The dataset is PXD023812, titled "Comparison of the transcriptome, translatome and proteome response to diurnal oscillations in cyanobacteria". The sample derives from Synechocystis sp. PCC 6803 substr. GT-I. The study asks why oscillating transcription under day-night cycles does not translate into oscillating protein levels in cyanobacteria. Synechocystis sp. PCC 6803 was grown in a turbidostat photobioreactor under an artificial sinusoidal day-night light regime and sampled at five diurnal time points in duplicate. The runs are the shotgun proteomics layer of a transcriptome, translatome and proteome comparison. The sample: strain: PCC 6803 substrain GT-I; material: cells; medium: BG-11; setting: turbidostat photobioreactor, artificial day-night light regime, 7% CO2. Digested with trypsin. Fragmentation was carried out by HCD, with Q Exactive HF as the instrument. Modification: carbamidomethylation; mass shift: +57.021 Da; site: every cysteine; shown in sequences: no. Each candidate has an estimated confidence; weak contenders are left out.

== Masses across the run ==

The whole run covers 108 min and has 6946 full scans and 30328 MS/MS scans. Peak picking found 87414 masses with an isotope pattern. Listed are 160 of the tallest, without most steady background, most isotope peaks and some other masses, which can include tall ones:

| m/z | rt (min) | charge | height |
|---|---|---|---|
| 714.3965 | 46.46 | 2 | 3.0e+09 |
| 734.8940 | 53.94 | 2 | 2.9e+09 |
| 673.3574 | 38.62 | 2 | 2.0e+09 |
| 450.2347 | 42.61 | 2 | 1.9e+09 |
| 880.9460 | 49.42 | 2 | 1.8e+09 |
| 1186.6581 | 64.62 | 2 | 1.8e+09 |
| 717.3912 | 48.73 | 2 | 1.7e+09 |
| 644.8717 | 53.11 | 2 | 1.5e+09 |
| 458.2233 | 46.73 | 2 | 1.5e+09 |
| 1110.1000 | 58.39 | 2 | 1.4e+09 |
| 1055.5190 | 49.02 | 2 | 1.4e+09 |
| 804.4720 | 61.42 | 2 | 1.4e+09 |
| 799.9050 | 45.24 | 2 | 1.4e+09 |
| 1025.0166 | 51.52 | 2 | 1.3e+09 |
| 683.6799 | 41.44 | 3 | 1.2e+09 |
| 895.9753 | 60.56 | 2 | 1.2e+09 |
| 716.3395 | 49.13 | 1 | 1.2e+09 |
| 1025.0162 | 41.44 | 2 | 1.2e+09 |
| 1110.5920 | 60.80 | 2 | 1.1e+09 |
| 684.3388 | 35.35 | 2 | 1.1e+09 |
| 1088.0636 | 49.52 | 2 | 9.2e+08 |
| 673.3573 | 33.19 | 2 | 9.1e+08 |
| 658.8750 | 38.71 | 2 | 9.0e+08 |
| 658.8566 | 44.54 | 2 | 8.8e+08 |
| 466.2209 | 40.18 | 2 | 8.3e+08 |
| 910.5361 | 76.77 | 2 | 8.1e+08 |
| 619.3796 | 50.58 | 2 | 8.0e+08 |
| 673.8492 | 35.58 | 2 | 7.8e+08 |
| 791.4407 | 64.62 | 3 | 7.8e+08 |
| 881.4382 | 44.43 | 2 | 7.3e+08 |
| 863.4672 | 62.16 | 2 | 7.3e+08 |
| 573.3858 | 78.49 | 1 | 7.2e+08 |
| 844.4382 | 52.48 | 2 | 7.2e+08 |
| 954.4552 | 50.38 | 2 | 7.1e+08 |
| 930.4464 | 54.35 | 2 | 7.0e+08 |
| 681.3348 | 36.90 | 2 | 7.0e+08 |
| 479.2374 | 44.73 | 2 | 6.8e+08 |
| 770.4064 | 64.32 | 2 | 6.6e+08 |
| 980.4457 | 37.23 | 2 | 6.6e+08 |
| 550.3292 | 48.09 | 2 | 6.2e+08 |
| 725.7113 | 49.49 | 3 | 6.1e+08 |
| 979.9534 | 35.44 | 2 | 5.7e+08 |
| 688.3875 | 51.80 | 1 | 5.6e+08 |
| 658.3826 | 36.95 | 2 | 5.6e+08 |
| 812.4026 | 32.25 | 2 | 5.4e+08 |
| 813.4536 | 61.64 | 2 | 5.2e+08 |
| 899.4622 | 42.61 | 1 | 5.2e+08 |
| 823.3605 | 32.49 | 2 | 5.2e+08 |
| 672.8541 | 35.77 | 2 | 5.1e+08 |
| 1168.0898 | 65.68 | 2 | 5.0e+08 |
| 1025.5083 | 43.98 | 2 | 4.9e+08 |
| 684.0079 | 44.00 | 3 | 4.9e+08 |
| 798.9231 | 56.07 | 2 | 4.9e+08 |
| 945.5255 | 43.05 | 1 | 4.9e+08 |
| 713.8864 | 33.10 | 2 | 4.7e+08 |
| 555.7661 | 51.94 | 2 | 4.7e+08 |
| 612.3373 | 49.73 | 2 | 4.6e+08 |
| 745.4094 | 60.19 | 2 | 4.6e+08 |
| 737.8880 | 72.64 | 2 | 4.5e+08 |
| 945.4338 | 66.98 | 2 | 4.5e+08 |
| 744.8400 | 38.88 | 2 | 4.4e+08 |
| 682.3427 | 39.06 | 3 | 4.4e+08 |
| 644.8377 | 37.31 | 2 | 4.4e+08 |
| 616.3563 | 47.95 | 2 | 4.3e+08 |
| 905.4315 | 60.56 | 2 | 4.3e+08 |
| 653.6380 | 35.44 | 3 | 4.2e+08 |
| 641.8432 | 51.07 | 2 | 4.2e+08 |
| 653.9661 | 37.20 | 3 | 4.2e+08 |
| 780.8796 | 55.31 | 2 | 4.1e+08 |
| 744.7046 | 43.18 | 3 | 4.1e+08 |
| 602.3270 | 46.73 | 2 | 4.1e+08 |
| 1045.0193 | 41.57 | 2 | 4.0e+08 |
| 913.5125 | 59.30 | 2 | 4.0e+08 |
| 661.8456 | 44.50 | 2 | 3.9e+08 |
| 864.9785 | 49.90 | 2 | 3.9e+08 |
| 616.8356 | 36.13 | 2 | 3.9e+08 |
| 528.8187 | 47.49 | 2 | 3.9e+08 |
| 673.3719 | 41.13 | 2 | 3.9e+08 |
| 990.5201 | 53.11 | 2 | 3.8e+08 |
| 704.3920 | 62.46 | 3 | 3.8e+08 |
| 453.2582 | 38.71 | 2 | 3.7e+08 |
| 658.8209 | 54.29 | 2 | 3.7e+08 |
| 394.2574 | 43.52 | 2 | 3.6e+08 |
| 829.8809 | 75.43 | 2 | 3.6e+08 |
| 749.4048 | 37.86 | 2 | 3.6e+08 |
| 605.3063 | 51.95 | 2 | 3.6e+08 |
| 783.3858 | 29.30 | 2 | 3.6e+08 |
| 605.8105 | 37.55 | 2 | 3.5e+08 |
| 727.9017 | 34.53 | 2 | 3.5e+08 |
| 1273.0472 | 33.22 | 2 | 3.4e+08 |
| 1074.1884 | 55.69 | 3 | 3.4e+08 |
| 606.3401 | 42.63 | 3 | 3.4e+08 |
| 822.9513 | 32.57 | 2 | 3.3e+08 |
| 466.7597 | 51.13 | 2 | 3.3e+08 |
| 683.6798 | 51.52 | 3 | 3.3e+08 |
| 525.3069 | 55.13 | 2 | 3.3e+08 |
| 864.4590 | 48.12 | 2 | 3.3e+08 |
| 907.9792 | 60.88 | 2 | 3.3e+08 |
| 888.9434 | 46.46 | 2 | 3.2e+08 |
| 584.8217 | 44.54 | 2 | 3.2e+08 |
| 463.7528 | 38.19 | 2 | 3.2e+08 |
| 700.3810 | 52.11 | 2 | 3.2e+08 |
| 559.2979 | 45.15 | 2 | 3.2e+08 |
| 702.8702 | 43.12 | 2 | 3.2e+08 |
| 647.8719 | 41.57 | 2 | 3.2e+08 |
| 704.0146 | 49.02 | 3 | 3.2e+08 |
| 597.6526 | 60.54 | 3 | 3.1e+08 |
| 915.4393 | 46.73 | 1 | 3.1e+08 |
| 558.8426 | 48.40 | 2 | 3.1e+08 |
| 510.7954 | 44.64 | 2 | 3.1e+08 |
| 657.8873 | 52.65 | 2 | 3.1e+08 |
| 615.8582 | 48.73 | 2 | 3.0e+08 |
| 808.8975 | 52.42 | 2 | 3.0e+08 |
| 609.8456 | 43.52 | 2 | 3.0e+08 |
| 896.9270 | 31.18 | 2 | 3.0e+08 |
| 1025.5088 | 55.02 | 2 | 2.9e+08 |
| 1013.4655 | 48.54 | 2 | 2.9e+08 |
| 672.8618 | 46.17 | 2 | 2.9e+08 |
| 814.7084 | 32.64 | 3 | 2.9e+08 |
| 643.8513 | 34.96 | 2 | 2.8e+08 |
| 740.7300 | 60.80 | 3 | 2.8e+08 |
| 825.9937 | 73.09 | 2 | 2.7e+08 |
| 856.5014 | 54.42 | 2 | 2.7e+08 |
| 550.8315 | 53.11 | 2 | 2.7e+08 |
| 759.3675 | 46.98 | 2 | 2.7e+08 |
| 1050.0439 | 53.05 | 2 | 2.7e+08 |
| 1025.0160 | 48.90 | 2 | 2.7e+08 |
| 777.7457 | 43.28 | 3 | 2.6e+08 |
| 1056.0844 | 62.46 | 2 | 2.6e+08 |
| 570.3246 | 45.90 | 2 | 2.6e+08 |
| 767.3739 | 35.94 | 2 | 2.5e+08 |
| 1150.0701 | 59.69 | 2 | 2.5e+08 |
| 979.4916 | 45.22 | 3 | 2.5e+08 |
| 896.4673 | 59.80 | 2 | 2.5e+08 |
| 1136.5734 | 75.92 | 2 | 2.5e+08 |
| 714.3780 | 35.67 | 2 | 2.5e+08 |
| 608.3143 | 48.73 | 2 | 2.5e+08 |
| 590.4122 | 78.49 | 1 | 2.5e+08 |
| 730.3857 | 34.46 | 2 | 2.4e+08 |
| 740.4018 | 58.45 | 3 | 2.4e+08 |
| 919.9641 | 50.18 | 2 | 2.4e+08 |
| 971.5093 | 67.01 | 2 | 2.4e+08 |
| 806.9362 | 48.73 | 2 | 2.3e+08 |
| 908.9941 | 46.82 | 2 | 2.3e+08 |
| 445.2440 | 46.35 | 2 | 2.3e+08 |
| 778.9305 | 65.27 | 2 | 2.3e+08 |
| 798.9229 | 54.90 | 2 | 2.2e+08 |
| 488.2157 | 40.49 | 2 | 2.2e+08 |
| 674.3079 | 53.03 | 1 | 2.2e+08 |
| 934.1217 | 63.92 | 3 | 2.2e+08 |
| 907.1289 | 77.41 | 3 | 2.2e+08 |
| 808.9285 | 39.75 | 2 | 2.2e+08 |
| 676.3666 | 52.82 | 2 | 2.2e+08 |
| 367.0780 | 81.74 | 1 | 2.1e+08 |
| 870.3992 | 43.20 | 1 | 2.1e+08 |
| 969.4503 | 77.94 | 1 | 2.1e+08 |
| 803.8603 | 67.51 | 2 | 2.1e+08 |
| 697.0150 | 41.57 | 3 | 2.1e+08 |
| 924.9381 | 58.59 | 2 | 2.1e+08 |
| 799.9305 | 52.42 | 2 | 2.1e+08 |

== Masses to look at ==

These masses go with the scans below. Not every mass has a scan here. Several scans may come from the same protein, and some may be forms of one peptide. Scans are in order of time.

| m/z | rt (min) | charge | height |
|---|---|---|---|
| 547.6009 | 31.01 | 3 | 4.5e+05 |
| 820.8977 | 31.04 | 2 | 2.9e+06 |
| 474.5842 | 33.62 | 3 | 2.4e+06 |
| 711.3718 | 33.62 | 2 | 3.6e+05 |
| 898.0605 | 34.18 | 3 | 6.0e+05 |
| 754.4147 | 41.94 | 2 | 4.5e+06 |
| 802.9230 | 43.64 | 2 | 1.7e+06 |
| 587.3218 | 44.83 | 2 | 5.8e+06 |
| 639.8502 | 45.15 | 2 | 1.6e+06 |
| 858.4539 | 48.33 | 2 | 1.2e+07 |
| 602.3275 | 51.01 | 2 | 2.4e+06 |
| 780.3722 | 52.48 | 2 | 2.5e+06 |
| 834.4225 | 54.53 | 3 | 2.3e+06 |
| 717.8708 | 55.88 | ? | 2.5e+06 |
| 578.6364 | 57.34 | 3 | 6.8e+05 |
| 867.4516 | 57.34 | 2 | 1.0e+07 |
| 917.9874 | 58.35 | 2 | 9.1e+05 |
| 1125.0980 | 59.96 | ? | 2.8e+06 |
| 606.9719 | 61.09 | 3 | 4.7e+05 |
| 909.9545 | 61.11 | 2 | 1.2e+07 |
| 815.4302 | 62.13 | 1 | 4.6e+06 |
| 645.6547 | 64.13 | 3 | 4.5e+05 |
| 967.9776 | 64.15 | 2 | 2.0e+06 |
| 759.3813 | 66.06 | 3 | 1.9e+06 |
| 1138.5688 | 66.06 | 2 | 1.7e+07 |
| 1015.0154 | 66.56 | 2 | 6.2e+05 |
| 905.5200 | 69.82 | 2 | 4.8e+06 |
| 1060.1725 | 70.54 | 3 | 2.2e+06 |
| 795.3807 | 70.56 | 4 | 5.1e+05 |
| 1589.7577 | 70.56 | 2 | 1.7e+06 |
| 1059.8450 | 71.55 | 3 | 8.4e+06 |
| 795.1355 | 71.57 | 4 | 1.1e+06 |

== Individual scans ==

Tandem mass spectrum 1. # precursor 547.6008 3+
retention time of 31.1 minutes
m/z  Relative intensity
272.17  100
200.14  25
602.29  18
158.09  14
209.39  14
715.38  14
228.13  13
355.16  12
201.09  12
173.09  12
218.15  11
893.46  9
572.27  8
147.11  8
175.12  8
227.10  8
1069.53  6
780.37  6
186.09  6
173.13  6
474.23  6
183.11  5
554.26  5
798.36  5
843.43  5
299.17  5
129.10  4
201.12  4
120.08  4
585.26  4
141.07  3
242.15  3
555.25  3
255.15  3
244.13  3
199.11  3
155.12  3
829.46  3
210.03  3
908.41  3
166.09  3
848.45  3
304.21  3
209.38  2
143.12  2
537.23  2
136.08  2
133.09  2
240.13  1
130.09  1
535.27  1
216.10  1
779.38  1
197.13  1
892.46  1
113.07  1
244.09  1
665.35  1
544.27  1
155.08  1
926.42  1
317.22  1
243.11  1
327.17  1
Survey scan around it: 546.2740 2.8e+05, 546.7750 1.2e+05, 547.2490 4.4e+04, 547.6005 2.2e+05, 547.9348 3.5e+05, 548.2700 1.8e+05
Proposed sequence: NLADGTPEQIQSDPR (0.99)
Source protein: Conserved component of ABC transporter for natural amino acids (natA, Q55164)
Peak annotations: 158.09 -> y1-NH3 | 175.12 -> y1 | 199.11 -> int. TP | 200.14 -> a2 | 216.10 -> int. QS | 227.10 -> int. PE | 228.13 -> b2 | 242.15 -> int. QI | 244.09 -> int. ADG | 255.15 -> y2-NH3 | 272.17 -> y2 | 299.17 -> b3 | 355.16 -> int. PEQ | 474.23 -> y4 | 535.27 -> y9^2 | 544.27 -> a6 | 554.26 -> b6-H2O | 555.25 -> b6-NH3 | 572.27 -> b6 | 585.26 -> y5-NH3 | 602.29 -> y5 | 715.38 -> y6 | 798.36 -> b8 | 843.43 -> y7 | 908.41 -> b9-H2O | 926.42 -> b9 | 1069.53 -> y9

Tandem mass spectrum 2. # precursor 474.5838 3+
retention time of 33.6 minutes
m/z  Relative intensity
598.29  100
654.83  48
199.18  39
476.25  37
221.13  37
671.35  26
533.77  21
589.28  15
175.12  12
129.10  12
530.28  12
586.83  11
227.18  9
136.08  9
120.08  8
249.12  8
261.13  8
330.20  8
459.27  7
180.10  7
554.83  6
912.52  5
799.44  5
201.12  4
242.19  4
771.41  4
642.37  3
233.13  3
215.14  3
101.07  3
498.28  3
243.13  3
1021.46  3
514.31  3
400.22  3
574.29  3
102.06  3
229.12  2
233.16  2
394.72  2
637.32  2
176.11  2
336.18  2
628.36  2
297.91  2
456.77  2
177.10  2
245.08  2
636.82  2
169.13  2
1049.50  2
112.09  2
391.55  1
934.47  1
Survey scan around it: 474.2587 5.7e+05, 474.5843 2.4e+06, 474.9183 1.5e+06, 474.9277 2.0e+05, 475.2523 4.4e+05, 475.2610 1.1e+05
Proposed sequence: LLEDYEQSLRR (0.99)
Source protein: Biosynthetic arginine decarboxylase 2 (speA2, P72587)
Peak annotations: 101.07 -> Imm-Q | 102.06 -> Imm-E | 112.09 -> Imm-R-NH3 | 136.08 -> Imm-Y | 175.12 -> y1 | 199.18 -> a2 | 201.12 -> int. SL | 215.14 -> int. LE-CO | 227.18 -> b2 | 243.13 -> int. LE | 245.08 -> int. ED | 330.20 -> y5^2 | 394.72 -> y6^2 | 476.25 -> y7^2 | 514.31 -> y4-NH3 | 533.77 -> y8^2 | 589.28 -> y9-H2O^2 | 598.29 -> y9^2 | 642.37 -> y5-NH3 | 654.83 -> y10^2 | 771.41 -> y6-NH3 | 934.47 -> y7-NH3 | 1049.50 -> y8-NH3

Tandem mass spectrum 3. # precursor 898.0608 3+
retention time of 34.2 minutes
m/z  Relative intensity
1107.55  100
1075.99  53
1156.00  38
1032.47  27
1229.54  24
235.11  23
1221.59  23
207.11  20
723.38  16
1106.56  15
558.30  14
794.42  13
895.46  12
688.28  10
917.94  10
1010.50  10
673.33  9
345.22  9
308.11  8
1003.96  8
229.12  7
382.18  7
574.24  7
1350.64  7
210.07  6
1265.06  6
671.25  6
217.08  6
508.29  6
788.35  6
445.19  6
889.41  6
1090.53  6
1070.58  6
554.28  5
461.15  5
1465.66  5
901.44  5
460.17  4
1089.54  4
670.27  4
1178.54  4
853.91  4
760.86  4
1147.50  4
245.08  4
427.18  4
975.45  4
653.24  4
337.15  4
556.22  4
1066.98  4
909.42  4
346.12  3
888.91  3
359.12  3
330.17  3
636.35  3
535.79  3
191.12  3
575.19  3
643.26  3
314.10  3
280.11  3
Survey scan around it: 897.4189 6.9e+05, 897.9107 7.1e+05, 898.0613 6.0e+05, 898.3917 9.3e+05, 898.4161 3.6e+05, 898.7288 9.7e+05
Proposed sequence: YAFCSGGDQSVRGEGGYIDDQGTPR (0.99)
Source protein: 1,4-dihydroxy-2-naphthoyl-CoA synthase (menB, P73495)
Peak annotations: 207.11 -> a2 | 229.12 -> int. ID | 235.11 -> b2 | 280.11 -> int. FC-CO | 308.11 -> int. FC | 359.12 -> int. DDQ | 382.18 -> b3 | 558.30 -> y5 | 673.33 -> y6 | 760.86 -> y14^2 | 788.35 -> y7 | 853.91 -> y16^2 | 901.44 -> y8 | 909.42 -> y17-NH3^2 | 917.94 -> y17^2 | 975.45 -> y18^2 | 1003.96 -> y19^2 | 1032.47 -> y20^2 | 1066.98 -> y21-H2O^2 | 1075.99 -> y21^2 | 1147.50 -> y22-NH3^2 | 1156.00 -> y22^2 | 1178.54 -> y11 | 1229.54 -> y23^2 | 1265.06 -> y24^2

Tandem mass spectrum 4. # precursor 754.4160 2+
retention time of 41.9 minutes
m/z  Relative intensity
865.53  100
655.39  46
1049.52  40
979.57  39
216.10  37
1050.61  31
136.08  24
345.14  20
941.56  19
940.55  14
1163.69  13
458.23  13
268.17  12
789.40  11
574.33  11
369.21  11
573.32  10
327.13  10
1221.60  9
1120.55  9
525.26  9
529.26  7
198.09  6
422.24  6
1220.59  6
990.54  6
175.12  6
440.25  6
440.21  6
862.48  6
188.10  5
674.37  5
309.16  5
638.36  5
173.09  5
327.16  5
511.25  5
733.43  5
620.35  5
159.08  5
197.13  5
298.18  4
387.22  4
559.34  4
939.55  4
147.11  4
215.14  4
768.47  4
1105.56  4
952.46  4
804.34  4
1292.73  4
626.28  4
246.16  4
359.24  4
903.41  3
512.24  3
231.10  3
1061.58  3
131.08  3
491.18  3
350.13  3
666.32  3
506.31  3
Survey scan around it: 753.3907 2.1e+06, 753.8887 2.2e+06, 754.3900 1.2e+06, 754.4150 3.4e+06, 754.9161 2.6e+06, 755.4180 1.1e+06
Proposed sequence: NTELANPIPQAALR (0.99)
Source protein: Sll1656 protein (sll1656, P72815)
Peak annotations: 175.12 -> y1 | 188.10 -> a2 | 198.09 -> b2-H2O | 216.10 -> b2 | 231.10 -> int. TE | 327.13 -> b3-H2O | 345.14 -> b3 | 359.24 -> y3 | 422.24 -> int. NPIP | 440.21 -> b4-H2O | 458.23 -> b4 | 511.25 -> b5-H2O | 512.24 -> b5-NH3 | 529.26 -> b5 | 626.28 -> b6-NH3 | 638.36 -> y6-NH3 | 655.39 -> y6 | 768.47 -> y7 | 865.53 -> y8 | 979.57 -> y9 | 1050.61 -> y10 | 1163.69 -> y11 | 1292.73 -> y12

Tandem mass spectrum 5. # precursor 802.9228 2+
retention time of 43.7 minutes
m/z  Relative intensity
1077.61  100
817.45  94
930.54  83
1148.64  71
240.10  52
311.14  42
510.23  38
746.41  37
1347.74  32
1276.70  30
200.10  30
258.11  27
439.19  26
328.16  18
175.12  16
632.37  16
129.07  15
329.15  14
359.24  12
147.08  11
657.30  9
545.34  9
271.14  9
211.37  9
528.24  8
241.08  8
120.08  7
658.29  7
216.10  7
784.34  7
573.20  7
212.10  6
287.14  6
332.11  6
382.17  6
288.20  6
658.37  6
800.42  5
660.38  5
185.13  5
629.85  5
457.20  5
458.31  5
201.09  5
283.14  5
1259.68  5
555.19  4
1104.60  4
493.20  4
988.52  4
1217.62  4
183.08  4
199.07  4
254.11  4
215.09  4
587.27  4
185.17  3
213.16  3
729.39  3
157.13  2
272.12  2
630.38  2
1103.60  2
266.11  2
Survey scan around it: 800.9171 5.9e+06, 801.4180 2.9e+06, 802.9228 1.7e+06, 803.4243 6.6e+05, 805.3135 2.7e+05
Proposed sequence: EQAQAFLANSSVALR (0.99)
Source protein: Ssl1533 protein (ssl1533, P74778)
Peak annotations: 120.08 -> Imm-F | 157.13 -> int. LA-CO | 175.12 -> y1 | 185.13 -> int. LA | 200.10 -> int. QA | 240.10 -> b2-H2O | 241.08 -> b2-NH3 | 258.11 -> b2 | 271.14 -> int. AQA | 288.20 -> y2 | 311.14 -> b3-H2O | 328.16 -> int. QAQ | 329.15 -> b3 | 359.24 -> y3 | 439.19 -> b4-H2O | 457.20 -> b4 | 458.31 -> y4 | 510.23 -> b5-H2O | 528.24 -> b5 | 545.34 -> y5 | 629.85 -> y12-H2O^2 | 632.37 -> y6 | 657.30 -> b6-H2O | 658.29 -> b6-NH3 | 729.39 -> y7-NH3 | 746.41 -> y7 | 800.42 -> y8-NH3 | 817.45 -> y8 | 930.54 -> y9 | 1077.61 -> y10 | 1148.64 -> y11 | 1259.68 -> y12-NH3 | 1276.70 -> y12 | 1347.74 -> y13

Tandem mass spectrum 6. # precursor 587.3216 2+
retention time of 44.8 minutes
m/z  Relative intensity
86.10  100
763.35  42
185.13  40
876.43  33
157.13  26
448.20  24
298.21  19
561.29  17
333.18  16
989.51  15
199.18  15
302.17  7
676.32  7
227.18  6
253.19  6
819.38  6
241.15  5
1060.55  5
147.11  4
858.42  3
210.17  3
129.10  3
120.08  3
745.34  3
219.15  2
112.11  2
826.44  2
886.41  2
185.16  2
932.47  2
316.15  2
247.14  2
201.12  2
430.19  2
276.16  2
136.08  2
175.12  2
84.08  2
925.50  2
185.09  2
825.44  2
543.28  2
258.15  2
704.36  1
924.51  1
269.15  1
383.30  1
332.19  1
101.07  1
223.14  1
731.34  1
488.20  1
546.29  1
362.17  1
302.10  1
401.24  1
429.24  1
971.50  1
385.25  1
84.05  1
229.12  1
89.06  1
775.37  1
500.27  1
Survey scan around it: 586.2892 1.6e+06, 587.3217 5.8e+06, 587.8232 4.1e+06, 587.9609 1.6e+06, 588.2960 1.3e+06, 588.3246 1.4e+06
Proposed sequence: LAILSDIN(+0.98)GEK (0.99)
Source protein: Slr6044 protein (slr6044, Q6YRW0)
Peak annotations: 84.05 -> Imm-E-H2O | 84.08 -> Imm-K-NH3 | 86.10 -> Imm-L/I | 129.10 -> y1-H2O | 147.11 -> y1 | 157.13 -> a2 | 185.13 -> b2 | 199.18 -> int. IL-CO | 201.12 -> int. LS | 227.18 -> int. IL | 229.12 -> int. DI | 258.15 -> y2-H2O | 276.16 -> y2 | 298.21 -> b3 | 302.10 -> int. N(+0.98)GE | 316.15 -> y3-NH3 | 333.18 -> y3 | 385.25 -> int. AILS | 429.24 -> int. ILSD | 430.19 -> y4-H2O | 448.20 -> y4 | 543.28 -> y5-H2O | 561.29 -> y5 | 676.32 -> y6 | 745.34 -> y7-H2O | 763.35 -> y7 | 858.42 -> y8-H2O | 876.43 -> y8 | 971.50 -> y9-H2O | 989.51 -> y9 | 1060.55 -> y10

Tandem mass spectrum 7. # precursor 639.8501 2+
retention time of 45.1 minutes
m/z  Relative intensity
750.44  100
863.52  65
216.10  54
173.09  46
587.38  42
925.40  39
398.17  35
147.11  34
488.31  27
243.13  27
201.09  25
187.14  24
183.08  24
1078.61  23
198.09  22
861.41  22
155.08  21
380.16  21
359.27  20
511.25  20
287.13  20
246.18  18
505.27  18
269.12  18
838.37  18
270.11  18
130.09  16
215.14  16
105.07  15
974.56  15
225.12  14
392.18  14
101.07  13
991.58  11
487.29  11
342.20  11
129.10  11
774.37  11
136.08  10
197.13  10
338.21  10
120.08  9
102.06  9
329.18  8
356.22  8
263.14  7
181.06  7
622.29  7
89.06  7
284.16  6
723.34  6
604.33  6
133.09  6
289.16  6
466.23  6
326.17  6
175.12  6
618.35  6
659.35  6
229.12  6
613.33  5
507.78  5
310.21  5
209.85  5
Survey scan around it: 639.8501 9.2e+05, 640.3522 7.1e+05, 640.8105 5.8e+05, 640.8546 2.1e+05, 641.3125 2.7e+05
Proposed sequence: EASQLYVELVK (0.99)
Source protein: Biosynthetic arginine decarboxylase 2 (speA2, P72587)
Peak annotations: 101.07 -> Imm-Q | 102.06 -> a1 | 129.10 -> y1-H2O | 130.09 -> y1-NH3 | 136.08 -> Imm-Y | 147.11 -> y1 | 173.09 -> a2 | 183.08 -> b2-H2O | 198.09 -> int. SQ-H2O | 201.09 -> b2 | 215.14 -> int. EL-CO | 216.10 -> int. SQ | 225.12 -> int. EL-H2O | 229.12 -> int. VE | 243.13 -> int. EL | 246.18 -> y2 | 263.14 -> int. YV | 269.12 -> int. ASQ-H2O | 270.11 -> b3-H2O | 287.13 -> int. ASQ | 329.18 -> int. SQL | 342.20 -> int. VEL | 359.27 -> y3 | 392.18 -> int. YVE | 398.17 -> b4-H2O | 487.29 -> y8-H2O^2 | 488.31 -> y4 | 505.27 -> int. LYVE | 511.25 -> b5-H2O | 587.38 -> y5 | 750.44 -> y6 | 863.52 -> y7 | 974.56 -> y8-NH3 | 991.58 -> y8 | 1078.61 -> y9

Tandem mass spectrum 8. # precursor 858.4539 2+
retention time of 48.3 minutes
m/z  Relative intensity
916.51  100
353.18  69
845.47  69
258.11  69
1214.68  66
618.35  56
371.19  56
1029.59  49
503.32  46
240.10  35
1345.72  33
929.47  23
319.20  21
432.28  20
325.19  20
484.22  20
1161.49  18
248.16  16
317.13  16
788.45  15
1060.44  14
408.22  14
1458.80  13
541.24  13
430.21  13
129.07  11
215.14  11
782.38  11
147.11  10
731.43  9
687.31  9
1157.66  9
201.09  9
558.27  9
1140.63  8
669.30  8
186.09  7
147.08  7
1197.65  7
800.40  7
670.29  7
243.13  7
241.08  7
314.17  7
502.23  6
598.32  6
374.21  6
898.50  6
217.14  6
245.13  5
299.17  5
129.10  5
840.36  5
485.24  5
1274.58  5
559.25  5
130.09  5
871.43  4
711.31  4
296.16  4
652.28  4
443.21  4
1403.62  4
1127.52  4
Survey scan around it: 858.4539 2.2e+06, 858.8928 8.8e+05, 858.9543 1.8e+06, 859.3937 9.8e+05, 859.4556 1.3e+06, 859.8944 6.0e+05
Proposed sequence: (-17.03)-QQLIEQNKALM(+15.99)TATK (0.30)
Source protein: Circadian input-output histidine kinase CikA (sll5060, Q6ZES0), if the peptide is right
Peak annotations: 129.10 -> y1-H2O | 130.09 -> y1-NH3 | 147.11 -> y1 | 240.10 -> b2 | 248.16 -> y2 | 319.20 -> y3 | 325.19 -> a3 | 353.18 -> b3 | 1345.72 -> y12-H2O | 1458.80 -> y13-H2O
Probable co-eluting peptide: ELAELTGYEGNMDFK, charge 2, m/z 858.89; its peaks: 243.13 -> b2 | 314.17 -> b3 | 443.21 -> b4 | 711.31 -> y6 | 840.36 -> y7 | 1060.44 -> y9 | 1161.49 -> y10 | 1274.58 -> y11 | 1403.62 -> y12

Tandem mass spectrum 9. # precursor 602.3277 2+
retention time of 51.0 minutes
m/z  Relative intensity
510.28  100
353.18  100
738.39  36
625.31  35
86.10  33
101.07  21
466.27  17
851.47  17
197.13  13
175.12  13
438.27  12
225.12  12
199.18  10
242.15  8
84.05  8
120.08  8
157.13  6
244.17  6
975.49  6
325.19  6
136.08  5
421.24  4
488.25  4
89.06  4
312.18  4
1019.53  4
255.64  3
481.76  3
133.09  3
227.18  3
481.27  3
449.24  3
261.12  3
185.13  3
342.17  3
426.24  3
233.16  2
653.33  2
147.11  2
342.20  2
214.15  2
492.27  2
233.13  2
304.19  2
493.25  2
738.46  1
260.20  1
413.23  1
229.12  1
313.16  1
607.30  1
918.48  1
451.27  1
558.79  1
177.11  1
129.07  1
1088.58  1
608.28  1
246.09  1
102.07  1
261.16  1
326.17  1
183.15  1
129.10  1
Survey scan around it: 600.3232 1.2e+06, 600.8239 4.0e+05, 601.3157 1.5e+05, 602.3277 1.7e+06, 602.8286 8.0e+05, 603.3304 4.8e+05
Proposed sequence: (-17.03)-QLQILDPTHR (0.99)
Source protein: ATP phosphoribosyltransferase (hisG, Q55503)
Peak annotations: 84.05 -> a1 | 86.10 -> Imm-L/I | 101.07 -> Imm-Q | 175.12 -> y1 | 197.13 -> a2 | 199.18 -> int. IL-CO | 214.15 -> int. LQ-CO | 225.12 -> b2 | 227.18 -> int. IL | 229.12 -> int. LD | 242.15 -> int. LQ | 312.18 -> y2 | 313.16 -> y5^2 | 325.19 -> a3 | 326.17 -> int. LDP | 342.20 -> int. ILD | 353.18 -> b3 | 413.23 -> y3 | 426.24 -> y7^2 | 438.27 -> a4 | 449.24 -> b4-NH3 | 466.27 -> b4 | 481.27 -> y8-H2O^2 | 481.76 -> y8-NH3^2 | 492.27 -> y4-H2O | 493.25 -> y4-NH3 | 510.28 -> y4 | 607.30 -> y5-H2O | 608.28 -> y5-NH3 | 625.31 -> y5 | 738.39 -> y6 | 851.47 -> y7

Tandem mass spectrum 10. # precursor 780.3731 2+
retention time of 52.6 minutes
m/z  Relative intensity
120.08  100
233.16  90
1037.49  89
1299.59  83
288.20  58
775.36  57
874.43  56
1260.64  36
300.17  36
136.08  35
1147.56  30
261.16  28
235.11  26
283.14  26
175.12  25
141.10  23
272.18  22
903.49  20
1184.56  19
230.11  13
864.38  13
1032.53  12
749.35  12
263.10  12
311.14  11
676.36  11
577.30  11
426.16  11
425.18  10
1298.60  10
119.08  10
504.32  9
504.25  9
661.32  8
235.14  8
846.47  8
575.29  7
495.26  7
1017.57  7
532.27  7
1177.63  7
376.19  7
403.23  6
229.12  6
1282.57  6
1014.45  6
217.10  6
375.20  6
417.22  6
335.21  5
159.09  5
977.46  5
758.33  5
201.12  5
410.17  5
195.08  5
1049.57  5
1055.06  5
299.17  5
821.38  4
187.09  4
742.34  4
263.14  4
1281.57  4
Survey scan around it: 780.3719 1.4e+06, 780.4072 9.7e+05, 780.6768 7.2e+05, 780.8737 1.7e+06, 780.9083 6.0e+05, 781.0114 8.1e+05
Proposed sequence: FLN(+0.98)FYVNEEDIR (0.99)
Source protein: Putative sulfur carrier protein slr0821 (slr0821, P74060)
Peak annotations: 120.08 -> Imm-F | 136.08 -> Imm-Y | 175.12 -> y1 | 201.12 -> int. LN(+0.98)-CO | 229.12 -> int. LN(+0.98) | 233.16 -> a2 | 235.11 -> int. N(+0.98)F-CO | 235.14 -> int. YV-CO | 261.16 -> b2 | 263.10 -> int. N(+0.98)F | 263.14 -> int. YV | 283.14 -> int. FY-CO | 288.20 -> y2 | 311.14 -> int. FY | 376.19 -> b3 | 403.23 -> y3 | 426.16 -> int. N(+0.98)FY | 532.27 -> y4 | 661.32 -> y5 | 758.33 -> y6-NH3 | 775.36 -> y6 | 874.43 -> y7 | 1037.49 -> y8 | 1184.56 -> y9 | 1281.57 -> y10-H2O | 1282.57 -> y10-NH3 | 1299.59 -> y10

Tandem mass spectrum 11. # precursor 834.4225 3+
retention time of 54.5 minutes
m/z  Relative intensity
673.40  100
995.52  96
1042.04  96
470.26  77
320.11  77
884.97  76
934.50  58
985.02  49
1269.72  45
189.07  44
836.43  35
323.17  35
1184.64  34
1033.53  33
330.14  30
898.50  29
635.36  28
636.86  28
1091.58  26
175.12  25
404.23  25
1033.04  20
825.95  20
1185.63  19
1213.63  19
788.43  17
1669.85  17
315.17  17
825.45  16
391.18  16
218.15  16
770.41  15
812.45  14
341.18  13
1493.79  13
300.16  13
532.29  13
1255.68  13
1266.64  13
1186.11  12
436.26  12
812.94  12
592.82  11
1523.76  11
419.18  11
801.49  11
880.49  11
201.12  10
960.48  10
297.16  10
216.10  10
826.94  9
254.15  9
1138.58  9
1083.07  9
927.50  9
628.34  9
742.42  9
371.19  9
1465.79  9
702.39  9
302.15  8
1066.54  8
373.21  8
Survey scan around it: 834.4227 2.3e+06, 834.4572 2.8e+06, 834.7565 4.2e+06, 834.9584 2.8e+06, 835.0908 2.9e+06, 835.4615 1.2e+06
Proposed sequence: MGMVNTVVPVDRLEEEGIQWAK (0.99)
Source protein: 1,4-dihydroxy-2-naphthoyl-CoA synthase (menB, P73495)
Peak annotations: 189.07 -> b2 | 201.12 -> y2-NH3 | 216.10 -> int. NT | 218.15 -> y2 | 297.16 -> int. VNT-H2O | 300.16 -> int. EGI | 315.17 -> int. VNT | 320.11 -> b3 | 391.18 -> a4 | 404.23 -> y3 | 419.18 -> b4 | 532.29 -> y4 | 628.34 -> y5-NH3 | 702.39 -> y6 | 884.97 -> y15^2 | 934.50 -> y16^2 | 960.48 -> y8 | 985.02 -> y17^2 | 1033.04 -> y18-H2O^2 | 1033.53 -> y18-NH3^2 | 1042.04 -> y18^2 | 1083.07 -> y19-NH3^2 | 1091.58 -> y19^2 | 1523.76 -> b14-H2O | 1669.85 -> y14

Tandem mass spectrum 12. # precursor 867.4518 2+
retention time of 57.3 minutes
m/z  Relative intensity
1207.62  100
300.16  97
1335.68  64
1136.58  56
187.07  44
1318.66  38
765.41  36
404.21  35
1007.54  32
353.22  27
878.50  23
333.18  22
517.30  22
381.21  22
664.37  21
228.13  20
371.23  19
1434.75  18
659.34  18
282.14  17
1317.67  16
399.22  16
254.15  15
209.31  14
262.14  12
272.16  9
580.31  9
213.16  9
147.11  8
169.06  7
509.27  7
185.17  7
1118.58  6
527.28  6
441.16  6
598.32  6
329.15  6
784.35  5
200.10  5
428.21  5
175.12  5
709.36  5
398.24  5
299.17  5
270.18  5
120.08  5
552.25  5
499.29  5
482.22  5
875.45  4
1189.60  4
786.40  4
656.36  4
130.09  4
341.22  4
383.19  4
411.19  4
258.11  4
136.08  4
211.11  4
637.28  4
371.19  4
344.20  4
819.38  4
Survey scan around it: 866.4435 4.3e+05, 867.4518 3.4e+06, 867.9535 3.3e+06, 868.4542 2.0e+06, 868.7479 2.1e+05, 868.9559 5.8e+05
Proposed sequence: EGLVQAEELTFLAADK (0.99)
Source protein: Fluorescence recovery protein (frp, P74103)
Peak annotations: 120.08 -> Imm-F | 130.09 -> y1-NH3 | 147.11 -> y1 | 169.06 -> b2-H2O | 185.17 -> int. LV-CO | 187.07 -> b2 | 200.10 -> int. QA | 213.16 -> int. LV | 228.13 -> int. VQ | 258.11 -> int. AAD | 262.14 -> y2 | 270.18 -> int. GLV | 272.16 -> a3 | 282.14 -> b3-H2O | 299.17 -> int. VQA | 300.16 -> b3 | 329.15 -> int. QAE | 333.18 -> y3 | 341.22 -> int. LVQ | 371.19 -> int. LAAD | 371.23 -> a4 | 381.21 -> b4-H2O | 398.24 -> int. GLVQ | 399.22 -> b4 | 404.21 -> y4 | 428.21 -> int. VQAE | 499.29 -> y5-H2O | 509.27 -> b5-H2O | 517.30 -> y5 | 527.28 -> b5 | 580.31 -> b6-H2O | 598.32 -> b6 | 659.34 -> y12-H2O^2 | 664.37 -> y6 | 709.36 -> b7-H2O | 765.41 -> y7 | 878.50 -> y8 | 1007.54 -> y9 | 1118.58 -> y10-H2O | 1136.58 -> y10 | 1207.62 -> y11 | 1317.67 -> y12-H2O | 1318.66 -> y12-NH3 | 1335.68 -> y12 | 1434.75 -> y13

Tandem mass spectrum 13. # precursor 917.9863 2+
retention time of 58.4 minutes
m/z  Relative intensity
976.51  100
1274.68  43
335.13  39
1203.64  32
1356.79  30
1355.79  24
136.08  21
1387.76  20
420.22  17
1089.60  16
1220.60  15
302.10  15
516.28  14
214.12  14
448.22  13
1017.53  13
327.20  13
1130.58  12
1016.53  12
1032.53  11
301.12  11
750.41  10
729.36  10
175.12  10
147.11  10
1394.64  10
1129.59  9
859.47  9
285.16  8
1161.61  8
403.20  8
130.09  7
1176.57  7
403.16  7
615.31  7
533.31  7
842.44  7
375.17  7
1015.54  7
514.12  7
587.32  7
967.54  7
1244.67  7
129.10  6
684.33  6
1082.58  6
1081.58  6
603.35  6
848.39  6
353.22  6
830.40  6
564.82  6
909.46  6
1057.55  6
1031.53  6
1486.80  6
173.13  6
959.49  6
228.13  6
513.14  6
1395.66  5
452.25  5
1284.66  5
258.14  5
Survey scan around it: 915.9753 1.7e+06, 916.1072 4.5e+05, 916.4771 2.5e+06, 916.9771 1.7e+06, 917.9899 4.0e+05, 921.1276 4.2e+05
Proposed sequence: YGNLLANLPEFNQTLK (0.99)
Source protein: Sll0703 protein (sll0703, P72678)
Peak annotations: 129.10 -> y1-H2O | 130.09 -> y1-NH3 | 136.08 -> Imm-Y | 147.11 -> y1 | 228.13 -> int. NL | 285.16 -> int. GNL | 335.13 -> b3 | 420.22 -> a4 | 448.22 -> b4 | 603.35 -> y5 | 615.31 -> b6-NH3 | 729.36 -> b7-NH3 | 750.41 -> y6 | 842.44 -> b8-NH3 | 859.47 -> b8 | 959.49 -> y8-NH3 | 976.51 -> y8 | 1089.60 -> y9 | 1203.64 -> y10 | 1274.68 -> y11 | 1387.76 -> y12

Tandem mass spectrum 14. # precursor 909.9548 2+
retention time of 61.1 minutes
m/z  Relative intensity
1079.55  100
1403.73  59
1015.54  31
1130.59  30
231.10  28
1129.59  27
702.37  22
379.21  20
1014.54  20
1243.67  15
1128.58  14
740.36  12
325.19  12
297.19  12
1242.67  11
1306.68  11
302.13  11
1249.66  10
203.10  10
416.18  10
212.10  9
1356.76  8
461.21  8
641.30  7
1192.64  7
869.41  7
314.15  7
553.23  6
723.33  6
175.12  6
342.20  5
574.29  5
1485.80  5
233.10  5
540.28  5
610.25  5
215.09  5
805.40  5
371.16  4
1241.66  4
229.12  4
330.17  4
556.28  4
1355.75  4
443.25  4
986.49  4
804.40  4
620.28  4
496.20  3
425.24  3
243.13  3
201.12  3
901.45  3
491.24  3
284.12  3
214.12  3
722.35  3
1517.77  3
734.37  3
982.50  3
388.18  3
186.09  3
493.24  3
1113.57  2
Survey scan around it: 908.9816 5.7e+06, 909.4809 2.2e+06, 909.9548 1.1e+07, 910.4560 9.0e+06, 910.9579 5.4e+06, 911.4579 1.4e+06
Proposed sequence: TEANPGGLPIEVFDGFR (0.99)
Source protein: Non-heme chloroperoxidase (sll5080, Q6ZEQ0)
Peak annotations: 175.12 -> y1 | 186.09 -> int. AN | 201.12 -> int. EV-CO | 203.10 -> a2 | 212.10 -> int. NP | 229.12 -> int. EV | 231.10 -> b2 | 243.13 -> int. IE | 284.12 -> b3-H2O | 302.13 -> b3 | 325.19 -> int. PGGL | 342.20 -> int. IEV | 379.21 -> y3 | 388.18 -> a4 | 416.18 -> b4 | 496.20 -> b5-NH3 | 540.28 -> y9^2 | 553.23 -> b6-NH3 | 610.25 -> b7-NH3 | 641.30 -> y5 | 702.37 -> y13^2 | 722.35 -> b8-H2O | 723.33 -> b8-NH3 | 740.36 -> b8 | 869.41 -> y7 | 901.45 -> precursor-NH3^2 | 982.50 -> y8 | 1192.64 -> y10 | 1249.66 -> y11 | 1306.68 -> y12 | 1403.73 -> y13 | 1517.77 -> y14

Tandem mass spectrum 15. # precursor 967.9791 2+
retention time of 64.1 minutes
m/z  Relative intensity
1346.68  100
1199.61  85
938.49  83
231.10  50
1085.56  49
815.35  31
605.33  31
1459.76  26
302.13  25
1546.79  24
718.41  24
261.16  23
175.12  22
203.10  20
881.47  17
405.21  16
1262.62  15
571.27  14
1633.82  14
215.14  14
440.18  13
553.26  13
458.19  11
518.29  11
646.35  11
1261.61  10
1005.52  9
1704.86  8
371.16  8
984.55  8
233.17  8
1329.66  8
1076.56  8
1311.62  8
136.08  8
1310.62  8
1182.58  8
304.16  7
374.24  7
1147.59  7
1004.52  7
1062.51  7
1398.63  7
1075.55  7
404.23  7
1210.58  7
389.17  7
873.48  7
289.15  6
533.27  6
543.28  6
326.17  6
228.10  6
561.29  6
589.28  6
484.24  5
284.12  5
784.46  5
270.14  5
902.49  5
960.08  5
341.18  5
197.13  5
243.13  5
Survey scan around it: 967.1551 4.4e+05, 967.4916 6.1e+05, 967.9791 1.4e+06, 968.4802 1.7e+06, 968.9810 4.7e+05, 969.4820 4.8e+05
Proposed sequence: TEASSLFNFGYLSLTER (0.99)
Source protein: Biosynthetic arginine decarboxylase 2 (speA2, P72587)
Peak annotations: 136.08 -> Imm-Y | 175.12 -> y1 | 197.13 -> int. LT-H2O | 203.10 -> a2 | 215.14 -> int. LT | 231.10 -> b2 | 233.17 -> int. LF-CO | 261.16 -> int. LF | 284.12 -> b3-H2O | 302.13 -> b3 | 304.16 -> y2 | 371.16 -> b4-H2O | 389.17 -> b4 | 405.21 -> y3 | 458.19 -> b5-H2O | 518.29 -> y4 | 561.29 -> a6 | 571.27 -> b6-H2O | 589.28 -> b6 | 605.33 -> y5 | 718.41 -> y6 | 881.47 -> y7 | 938.49 -> y8 | 1085.56 -> y9 | 1182.58 -> y10-NH3 | 1199.61 -> y10 | 1329.66 -> y11-NH3 | 1346.68 -> y11 | 1459.76 -> y12 | 1546.79 -> y13 | 1633.82 -> y14 | 1704.86 -> y15

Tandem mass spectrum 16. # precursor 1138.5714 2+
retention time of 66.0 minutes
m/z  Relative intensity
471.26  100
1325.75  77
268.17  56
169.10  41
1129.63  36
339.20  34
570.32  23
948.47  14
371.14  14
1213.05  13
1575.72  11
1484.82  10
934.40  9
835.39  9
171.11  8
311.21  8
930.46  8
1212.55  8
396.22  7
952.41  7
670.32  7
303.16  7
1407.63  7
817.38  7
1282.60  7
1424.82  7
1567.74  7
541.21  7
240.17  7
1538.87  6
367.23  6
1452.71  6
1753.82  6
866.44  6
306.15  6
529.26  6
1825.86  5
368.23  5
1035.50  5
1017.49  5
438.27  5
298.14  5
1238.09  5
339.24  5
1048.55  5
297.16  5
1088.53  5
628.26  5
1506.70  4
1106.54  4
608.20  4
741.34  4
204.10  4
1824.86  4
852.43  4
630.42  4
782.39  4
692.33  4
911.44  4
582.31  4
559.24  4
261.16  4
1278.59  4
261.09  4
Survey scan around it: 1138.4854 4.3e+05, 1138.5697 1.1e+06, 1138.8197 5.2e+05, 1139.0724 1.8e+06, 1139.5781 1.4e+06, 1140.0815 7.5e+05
Proposed sequence: FLEGTDTALSAGDEVSIVPAVAGG (0.99)
Source protein: Putative sulfur carrier protein slr0821 (slr0821, P74060)
Peak annotations: 204.10 -> y3 | 261.16 -> b2 | 268.17 -> int. VPA | 303.16 -> y4 | 339.20 -> int. PAVA | 367.23 -> int. VPAV | 396.22 -> int. PAVAG | 471.26 -> y6 | 570.32 -> y7 | 817.38 -> b8-H2O | 835.39 -> b8 | 930.46 -> b9-H2O | 948.47 -> b9 | 1017.49 -> b10-H2O | 1035.50 -> b10 | 1088.53 -> b11-H2O | 1106.54 -> b11 | 1278.59 -> b13 | 1407.63 -> b14 | 1506.70 -> b15 | 1575.72 -> b16-H2O

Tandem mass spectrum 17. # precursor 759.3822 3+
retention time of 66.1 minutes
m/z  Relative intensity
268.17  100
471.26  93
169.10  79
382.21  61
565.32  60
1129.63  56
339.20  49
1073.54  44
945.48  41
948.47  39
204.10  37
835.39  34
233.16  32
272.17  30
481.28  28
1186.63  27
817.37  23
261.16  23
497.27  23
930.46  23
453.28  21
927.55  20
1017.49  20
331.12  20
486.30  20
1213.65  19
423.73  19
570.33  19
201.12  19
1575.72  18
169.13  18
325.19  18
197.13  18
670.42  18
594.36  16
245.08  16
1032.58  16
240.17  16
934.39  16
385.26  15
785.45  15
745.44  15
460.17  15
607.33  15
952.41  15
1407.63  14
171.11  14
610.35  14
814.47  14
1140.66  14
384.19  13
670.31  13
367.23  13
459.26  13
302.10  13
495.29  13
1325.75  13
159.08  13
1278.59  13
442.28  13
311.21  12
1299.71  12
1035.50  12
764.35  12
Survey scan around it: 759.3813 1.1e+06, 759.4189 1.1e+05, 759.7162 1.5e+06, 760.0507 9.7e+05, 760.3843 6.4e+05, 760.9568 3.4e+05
Same neutral mass as scan 16, at another charge and at about the same time. Shared peaks include scan 16's b8, b9, b10, b13, b14, y3, y6 and y7.
Proposed sequence: FLEGTDTALSAGDEVSIVPAVAGG (0.90)
Source protein: Putative sulfur carrier protein slr0821 (slr0821, P74060)
Peak annotations: 204.10 -> y3 | 233.16 -> a2 | 261.16 -> b2 | 268.17 -> int. VPA | 302.10 -> int. GDE | 331.12 -> int. SAGD | 339.20 -> int. PAVA | 367.23 -> int. VPAV | 471.26 -> y6 | 570.33 -> y7 | 764.35 -> b7 | 817.37 -> b8-H2O | 835.39 -> b8 | 930.46 -> b9-H2O | 948.47 -> b9 | 1017.49 -> b10-H2O | 1035.50 -> b10 | 1278.59 -> b13 | 1407.63 -> b14 | 1575.72 -> b16-H2O

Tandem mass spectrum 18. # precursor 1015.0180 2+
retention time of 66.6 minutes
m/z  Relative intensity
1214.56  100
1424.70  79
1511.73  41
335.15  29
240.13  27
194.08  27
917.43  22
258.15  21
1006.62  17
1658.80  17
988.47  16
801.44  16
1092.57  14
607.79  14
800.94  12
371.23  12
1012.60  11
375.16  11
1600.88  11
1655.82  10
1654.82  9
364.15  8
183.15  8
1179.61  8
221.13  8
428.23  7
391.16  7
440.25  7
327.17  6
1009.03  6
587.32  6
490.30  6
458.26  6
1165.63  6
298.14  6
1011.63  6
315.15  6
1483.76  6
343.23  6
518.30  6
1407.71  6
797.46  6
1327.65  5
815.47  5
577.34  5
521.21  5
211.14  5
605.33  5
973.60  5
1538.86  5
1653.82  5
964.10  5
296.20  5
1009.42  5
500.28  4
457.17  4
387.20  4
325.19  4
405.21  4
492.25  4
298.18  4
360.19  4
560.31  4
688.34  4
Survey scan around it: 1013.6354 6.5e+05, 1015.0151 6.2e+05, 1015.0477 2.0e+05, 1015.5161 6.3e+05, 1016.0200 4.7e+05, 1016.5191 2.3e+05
Proposed sequence: GSLLFSPIPEAPLWADCR (0.99)
Source protein: Mannosyl transferase (rfbW, Q55745)
Peak annotations: 183.15 -> int. PI-CO | 211.14 -> int. PI | 240.13 -> b3-H2O | 258.15 -> b3 | 298.14 -> int. PEA | 298.18 -> int. SPI | 335.15 -> y2 | 343.23 -> a4 | 371.23 -> b4 | 490.30 -> a5 | 500.28 -> b5-H2O | 518.30 -> b5 | 521.21 -> y4 | 577.34 -> a6 | 587.32 -> b6-H2O | 605.33 -> b6 | 607.79 -> y10^2 | 797.46 -> b8-H2O | 815.47 -> b8 | 917.43 -> y7 | 988.47 -> y8 | 1214.56 -> y10 | 1327.65 -> y11 | 1424.70 -> y12 | 1511.73 -> y13 | 1658.80 -> y14

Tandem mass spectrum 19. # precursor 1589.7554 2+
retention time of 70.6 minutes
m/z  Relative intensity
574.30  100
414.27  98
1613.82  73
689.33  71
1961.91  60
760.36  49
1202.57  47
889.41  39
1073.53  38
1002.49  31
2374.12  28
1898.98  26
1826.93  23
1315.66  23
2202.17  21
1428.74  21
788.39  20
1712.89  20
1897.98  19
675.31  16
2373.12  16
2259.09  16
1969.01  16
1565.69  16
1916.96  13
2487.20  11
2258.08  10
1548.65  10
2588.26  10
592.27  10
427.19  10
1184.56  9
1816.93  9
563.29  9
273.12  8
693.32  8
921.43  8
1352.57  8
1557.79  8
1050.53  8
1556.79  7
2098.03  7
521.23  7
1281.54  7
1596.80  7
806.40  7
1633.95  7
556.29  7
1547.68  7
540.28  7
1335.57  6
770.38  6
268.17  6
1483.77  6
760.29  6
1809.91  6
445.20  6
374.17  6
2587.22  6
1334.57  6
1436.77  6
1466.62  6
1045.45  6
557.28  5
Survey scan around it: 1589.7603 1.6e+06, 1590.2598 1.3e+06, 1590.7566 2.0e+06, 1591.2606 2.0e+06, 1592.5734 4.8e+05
Proposed sequence: FTSGQATIDCEAANVGQLIEALEAN(+0.98)CPGIK (0.99)
Source protein: Putative sulfur carrier protein slr0821 (slr0821, P74060)
Peak annotations: 268.17 -> int. PGI | 273.12 -> int. SGQ | 374.17 -> int. TSGQ | 414.27 -> y4 | 521.23 -> b5 | 557.28 -> y5-NH3 | 574.30 -> y5 | 592.27 -> b6 | 675.31 -> b7-H2O | 689.33 -> y6 | 693.32 -> b7 | 760.36 -> y7 | 788.39 -> b8-H2O | 806.40 -> b8 | 889.41 -> y8 | 921.43 -> b9 | 1002.49 -> y9 | 1073.53 -> y10 | 1184.56 -> y11-H2O | 1202.57 -> y11 | 1281.54 -> b12 | 1315.66 -> y12 | 1334.57 -> b13-H2O | 1335.57 -> b13-H2O 13C | 1352.57 -> b13 | 1428.74 -> y13 | 1466.62 -> b14 | 1547.68 -> b15-H2O | 1548.65 -> b15-NH3 | 1556.79 -> y14 | 1557.79 -> y14 13C | 1565.69 -> b15 | 1596.80 -> y15-NH3 | 1613.82 -> y15 | 1712.89 -> y16 | 1809.91 -> y17-NH3 | 1826.93 -> y17 | 1897.98 -> y18 | 1898.98 -> y18 13C | 1969.01 -> y19 | 2098.03 -> y20 | 2258.08 -> y21 | 2259.09 -> y21 13C | 2373.12 -> y22 | 2374.12 -> y22 13C | 2587.22 -> y24

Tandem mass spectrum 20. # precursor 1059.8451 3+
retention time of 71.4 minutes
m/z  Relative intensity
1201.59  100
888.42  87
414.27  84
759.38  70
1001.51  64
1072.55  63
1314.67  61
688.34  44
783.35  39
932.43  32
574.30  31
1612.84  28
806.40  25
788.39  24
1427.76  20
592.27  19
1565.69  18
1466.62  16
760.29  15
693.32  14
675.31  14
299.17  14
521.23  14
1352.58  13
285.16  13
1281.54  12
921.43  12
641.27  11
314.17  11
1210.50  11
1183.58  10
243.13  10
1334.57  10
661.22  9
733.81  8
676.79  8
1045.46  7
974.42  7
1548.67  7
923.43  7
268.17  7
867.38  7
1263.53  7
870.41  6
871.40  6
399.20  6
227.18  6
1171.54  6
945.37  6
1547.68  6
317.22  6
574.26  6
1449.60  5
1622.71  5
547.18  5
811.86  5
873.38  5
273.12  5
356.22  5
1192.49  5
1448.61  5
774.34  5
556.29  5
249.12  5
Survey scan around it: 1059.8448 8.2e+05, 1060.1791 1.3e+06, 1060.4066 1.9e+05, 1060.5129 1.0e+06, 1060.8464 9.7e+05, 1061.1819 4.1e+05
Compared with scan 19, this peptide measures about 0.98 Da lighter. Shared peaks include scan 19's b8, b9, b12, b13, b14, b15, y4 and y5. Shifted by that mass: scan 19's y6 to 688.34, y7 to 759.38, y8 to 888.42, y9 to 1001.51, y10 to 1072.55.
Proposed sequence: FTSGQATIDCEAANVGQLIEALEANCPGIK (0.99)
Source protein: Putative sulfur carrier protein slr0821 (slr0821, P74060)
Peak annotations: 227.18 -> int. LI | 243.13 -> int. IE | 249.12 -> b2 | 268.17 -> int. PGI | 273.12 -> int. SGQ | 285.16 -> int. ANV | 299.17 -> int. GQL | 314.17 -> int. IEA | 317.22 -> y3 | 356.22 -> int. LIE | 399.20 -> int. NVGQ | 414.27 -> y4 | 521.23 -> b5 | 574.26 -> b6-H2O | 574.30 -> y5 | 592.27 -> b6 | 675.31 -> b7-H2O | 688.34 -> y6 | 693.32 -> b7 | 759.38 -> y7 | 788.39 -> b8-H2O | 806.40 -> b8 | 870.41 -> y8-H2O | 871.40 -> y8-NH3 | 888.42 -> y8 | 921.43 -> b9 | 1001.51 -> y9 | 1072.55 -> y10 | 1183.58 -> y11-H2O | 1192.49 -> b11-H2O | 1201.59 -> y11 | 1210.50 -> b11 | 1263.53 -> b12-H2O | 1281.54 -> b12 | 1314.67 -> y12 | 1334.57 -> b13-H2O | 1352.58 -> b13 | 1427.76 -> y13 | 1448.61 -> b14-H2O | 1449.60 -> b14-NH3 | 1466.62 -> b14 | 1547.68 -> b15-H2O | 1548.67 -> b15-NH3 | 1565.69 -> b15 | 1612.84 -> y15 | 1622.71 -> b16

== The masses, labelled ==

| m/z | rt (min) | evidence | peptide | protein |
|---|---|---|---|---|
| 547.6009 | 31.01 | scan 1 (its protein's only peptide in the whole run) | NLADGTPEQIQSDPR | natA (rests on one peptide) |
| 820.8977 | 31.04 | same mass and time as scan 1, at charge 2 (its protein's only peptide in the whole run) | NLADGTPEQIQSDPR | natA (rests on one peptide) |
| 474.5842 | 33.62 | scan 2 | LLEDYEQSLRR | speA2 |
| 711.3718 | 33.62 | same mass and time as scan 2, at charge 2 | LLEDYEQSLRR | speA2 |
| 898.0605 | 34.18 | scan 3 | YAFCSGGDQSVRGEGGYIDDQGTPR | menB |
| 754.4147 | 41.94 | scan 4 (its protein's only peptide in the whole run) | NTELANPIPQAALR | Sll1656 protein (P72815) (rests on one peptide) |
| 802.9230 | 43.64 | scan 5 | EQAQAFLANSSVALR | Ssl1533 protein (P74778) |
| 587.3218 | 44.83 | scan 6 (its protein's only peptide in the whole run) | LAILSDIN(+0.98)GEK | Slr6044 protein (Q6YRW0) (rests on one peptide) |
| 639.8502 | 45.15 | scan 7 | EASQLYVELVK | speA2 |
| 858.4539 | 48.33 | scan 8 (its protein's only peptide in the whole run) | (-17.03)-QQLIEQNKALM(+15.99)TATK (only a guess) | Circadian input-output histidine kinase CikA (Q6ZES0), if the peptide is right (rests on one peptide) |
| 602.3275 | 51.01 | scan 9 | (-17.03)-QLQILDPTHR | hisG |
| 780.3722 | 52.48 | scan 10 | FLN(+0.98)FYVNEEDIR | slr0821 |
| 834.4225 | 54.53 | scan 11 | MGMVNTVVPVDRLEEEGIQWAK | menB |
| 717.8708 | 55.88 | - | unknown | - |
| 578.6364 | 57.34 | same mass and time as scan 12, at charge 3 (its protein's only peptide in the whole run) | EGLVQAEELTFLAADK | frp (rests on one peptide) |
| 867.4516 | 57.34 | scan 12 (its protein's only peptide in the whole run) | EGLVQAEELTFLAADK | frp (rests on one peptide) |
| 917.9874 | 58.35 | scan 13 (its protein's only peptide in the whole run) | YGNLLANLPEFNQTLK | Sll0703 protein (P72678) (rests on one peptide) |
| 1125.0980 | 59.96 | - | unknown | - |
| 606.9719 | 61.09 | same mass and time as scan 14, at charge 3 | TEANPGGLPIEVFDGFR | Non-heme chloroperoxidase (Q6ZEQ0) |
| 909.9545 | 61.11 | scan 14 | TEANPGGLPIEVFDGFR | Non-heme chloroperoxidase (Q6ZEQ0) |
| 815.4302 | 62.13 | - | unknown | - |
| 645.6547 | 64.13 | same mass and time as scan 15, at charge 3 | TEASSLFNFGYLSLTER | speA2 |
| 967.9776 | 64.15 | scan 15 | TEASSLFNFGYLSLTER | speA2 |
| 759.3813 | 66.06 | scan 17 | FLEGTDTALSAGDEVSIVPAVAGG | slr0821 |
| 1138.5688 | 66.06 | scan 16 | FLEGTDTALSAGDEVSIVPAVAGG | slr0821 |
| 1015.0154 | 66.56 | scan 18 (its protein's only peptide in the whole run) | GSLLFSPIPEAPLWADCR | rfbW (rests on one peptide) |
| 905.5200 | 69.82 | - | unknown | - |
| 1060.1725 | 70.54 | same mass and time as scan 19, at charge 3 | FTSGQATIDCEAANVGQLIEALEAN(+0.98)CPGIK | slr0821 |
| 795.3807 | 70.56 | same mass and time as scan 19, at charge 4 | FTSGQATIDCEAANVGQLIEALEAN(+0.98)CPGIK | slr0821 |
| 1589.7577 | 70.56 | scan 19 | FTSGQATIDCEAANVGQLIEALEAN(+0.98)CPGIK | slr0821 |
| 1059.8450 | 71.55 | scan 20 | FTSGQATIDCEAANVGQLIEALEANCPGIK | slr0821 |
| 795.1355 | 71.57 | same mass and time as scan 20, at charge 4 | FTSGQATIDCEAANVGQLIEALEANCPGIK | slr0821 |

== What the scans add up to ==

- Scans 2, 7 and 15: 3 peptides of Biosynthetic arginine decarboxylase 2 (speA2, P72587). These scans cover residues 293-303, 429-445 and 644-654 of its 659 residues.
- Scans 3 and 11: 2 peptides of 1,4-dihydroxy-2-naphthoyl-CoA synthase (menB, P73495). These scans cover residues 71-95 and 188-209 of its 275 residues.
- Scans 10, 16, 17, 19 and 20: 3 peptides of Putative sulfur carrier protein slr0821 (slr0821, P74060). These scans cover residues 32-61 and 74-109 of its 109 residues.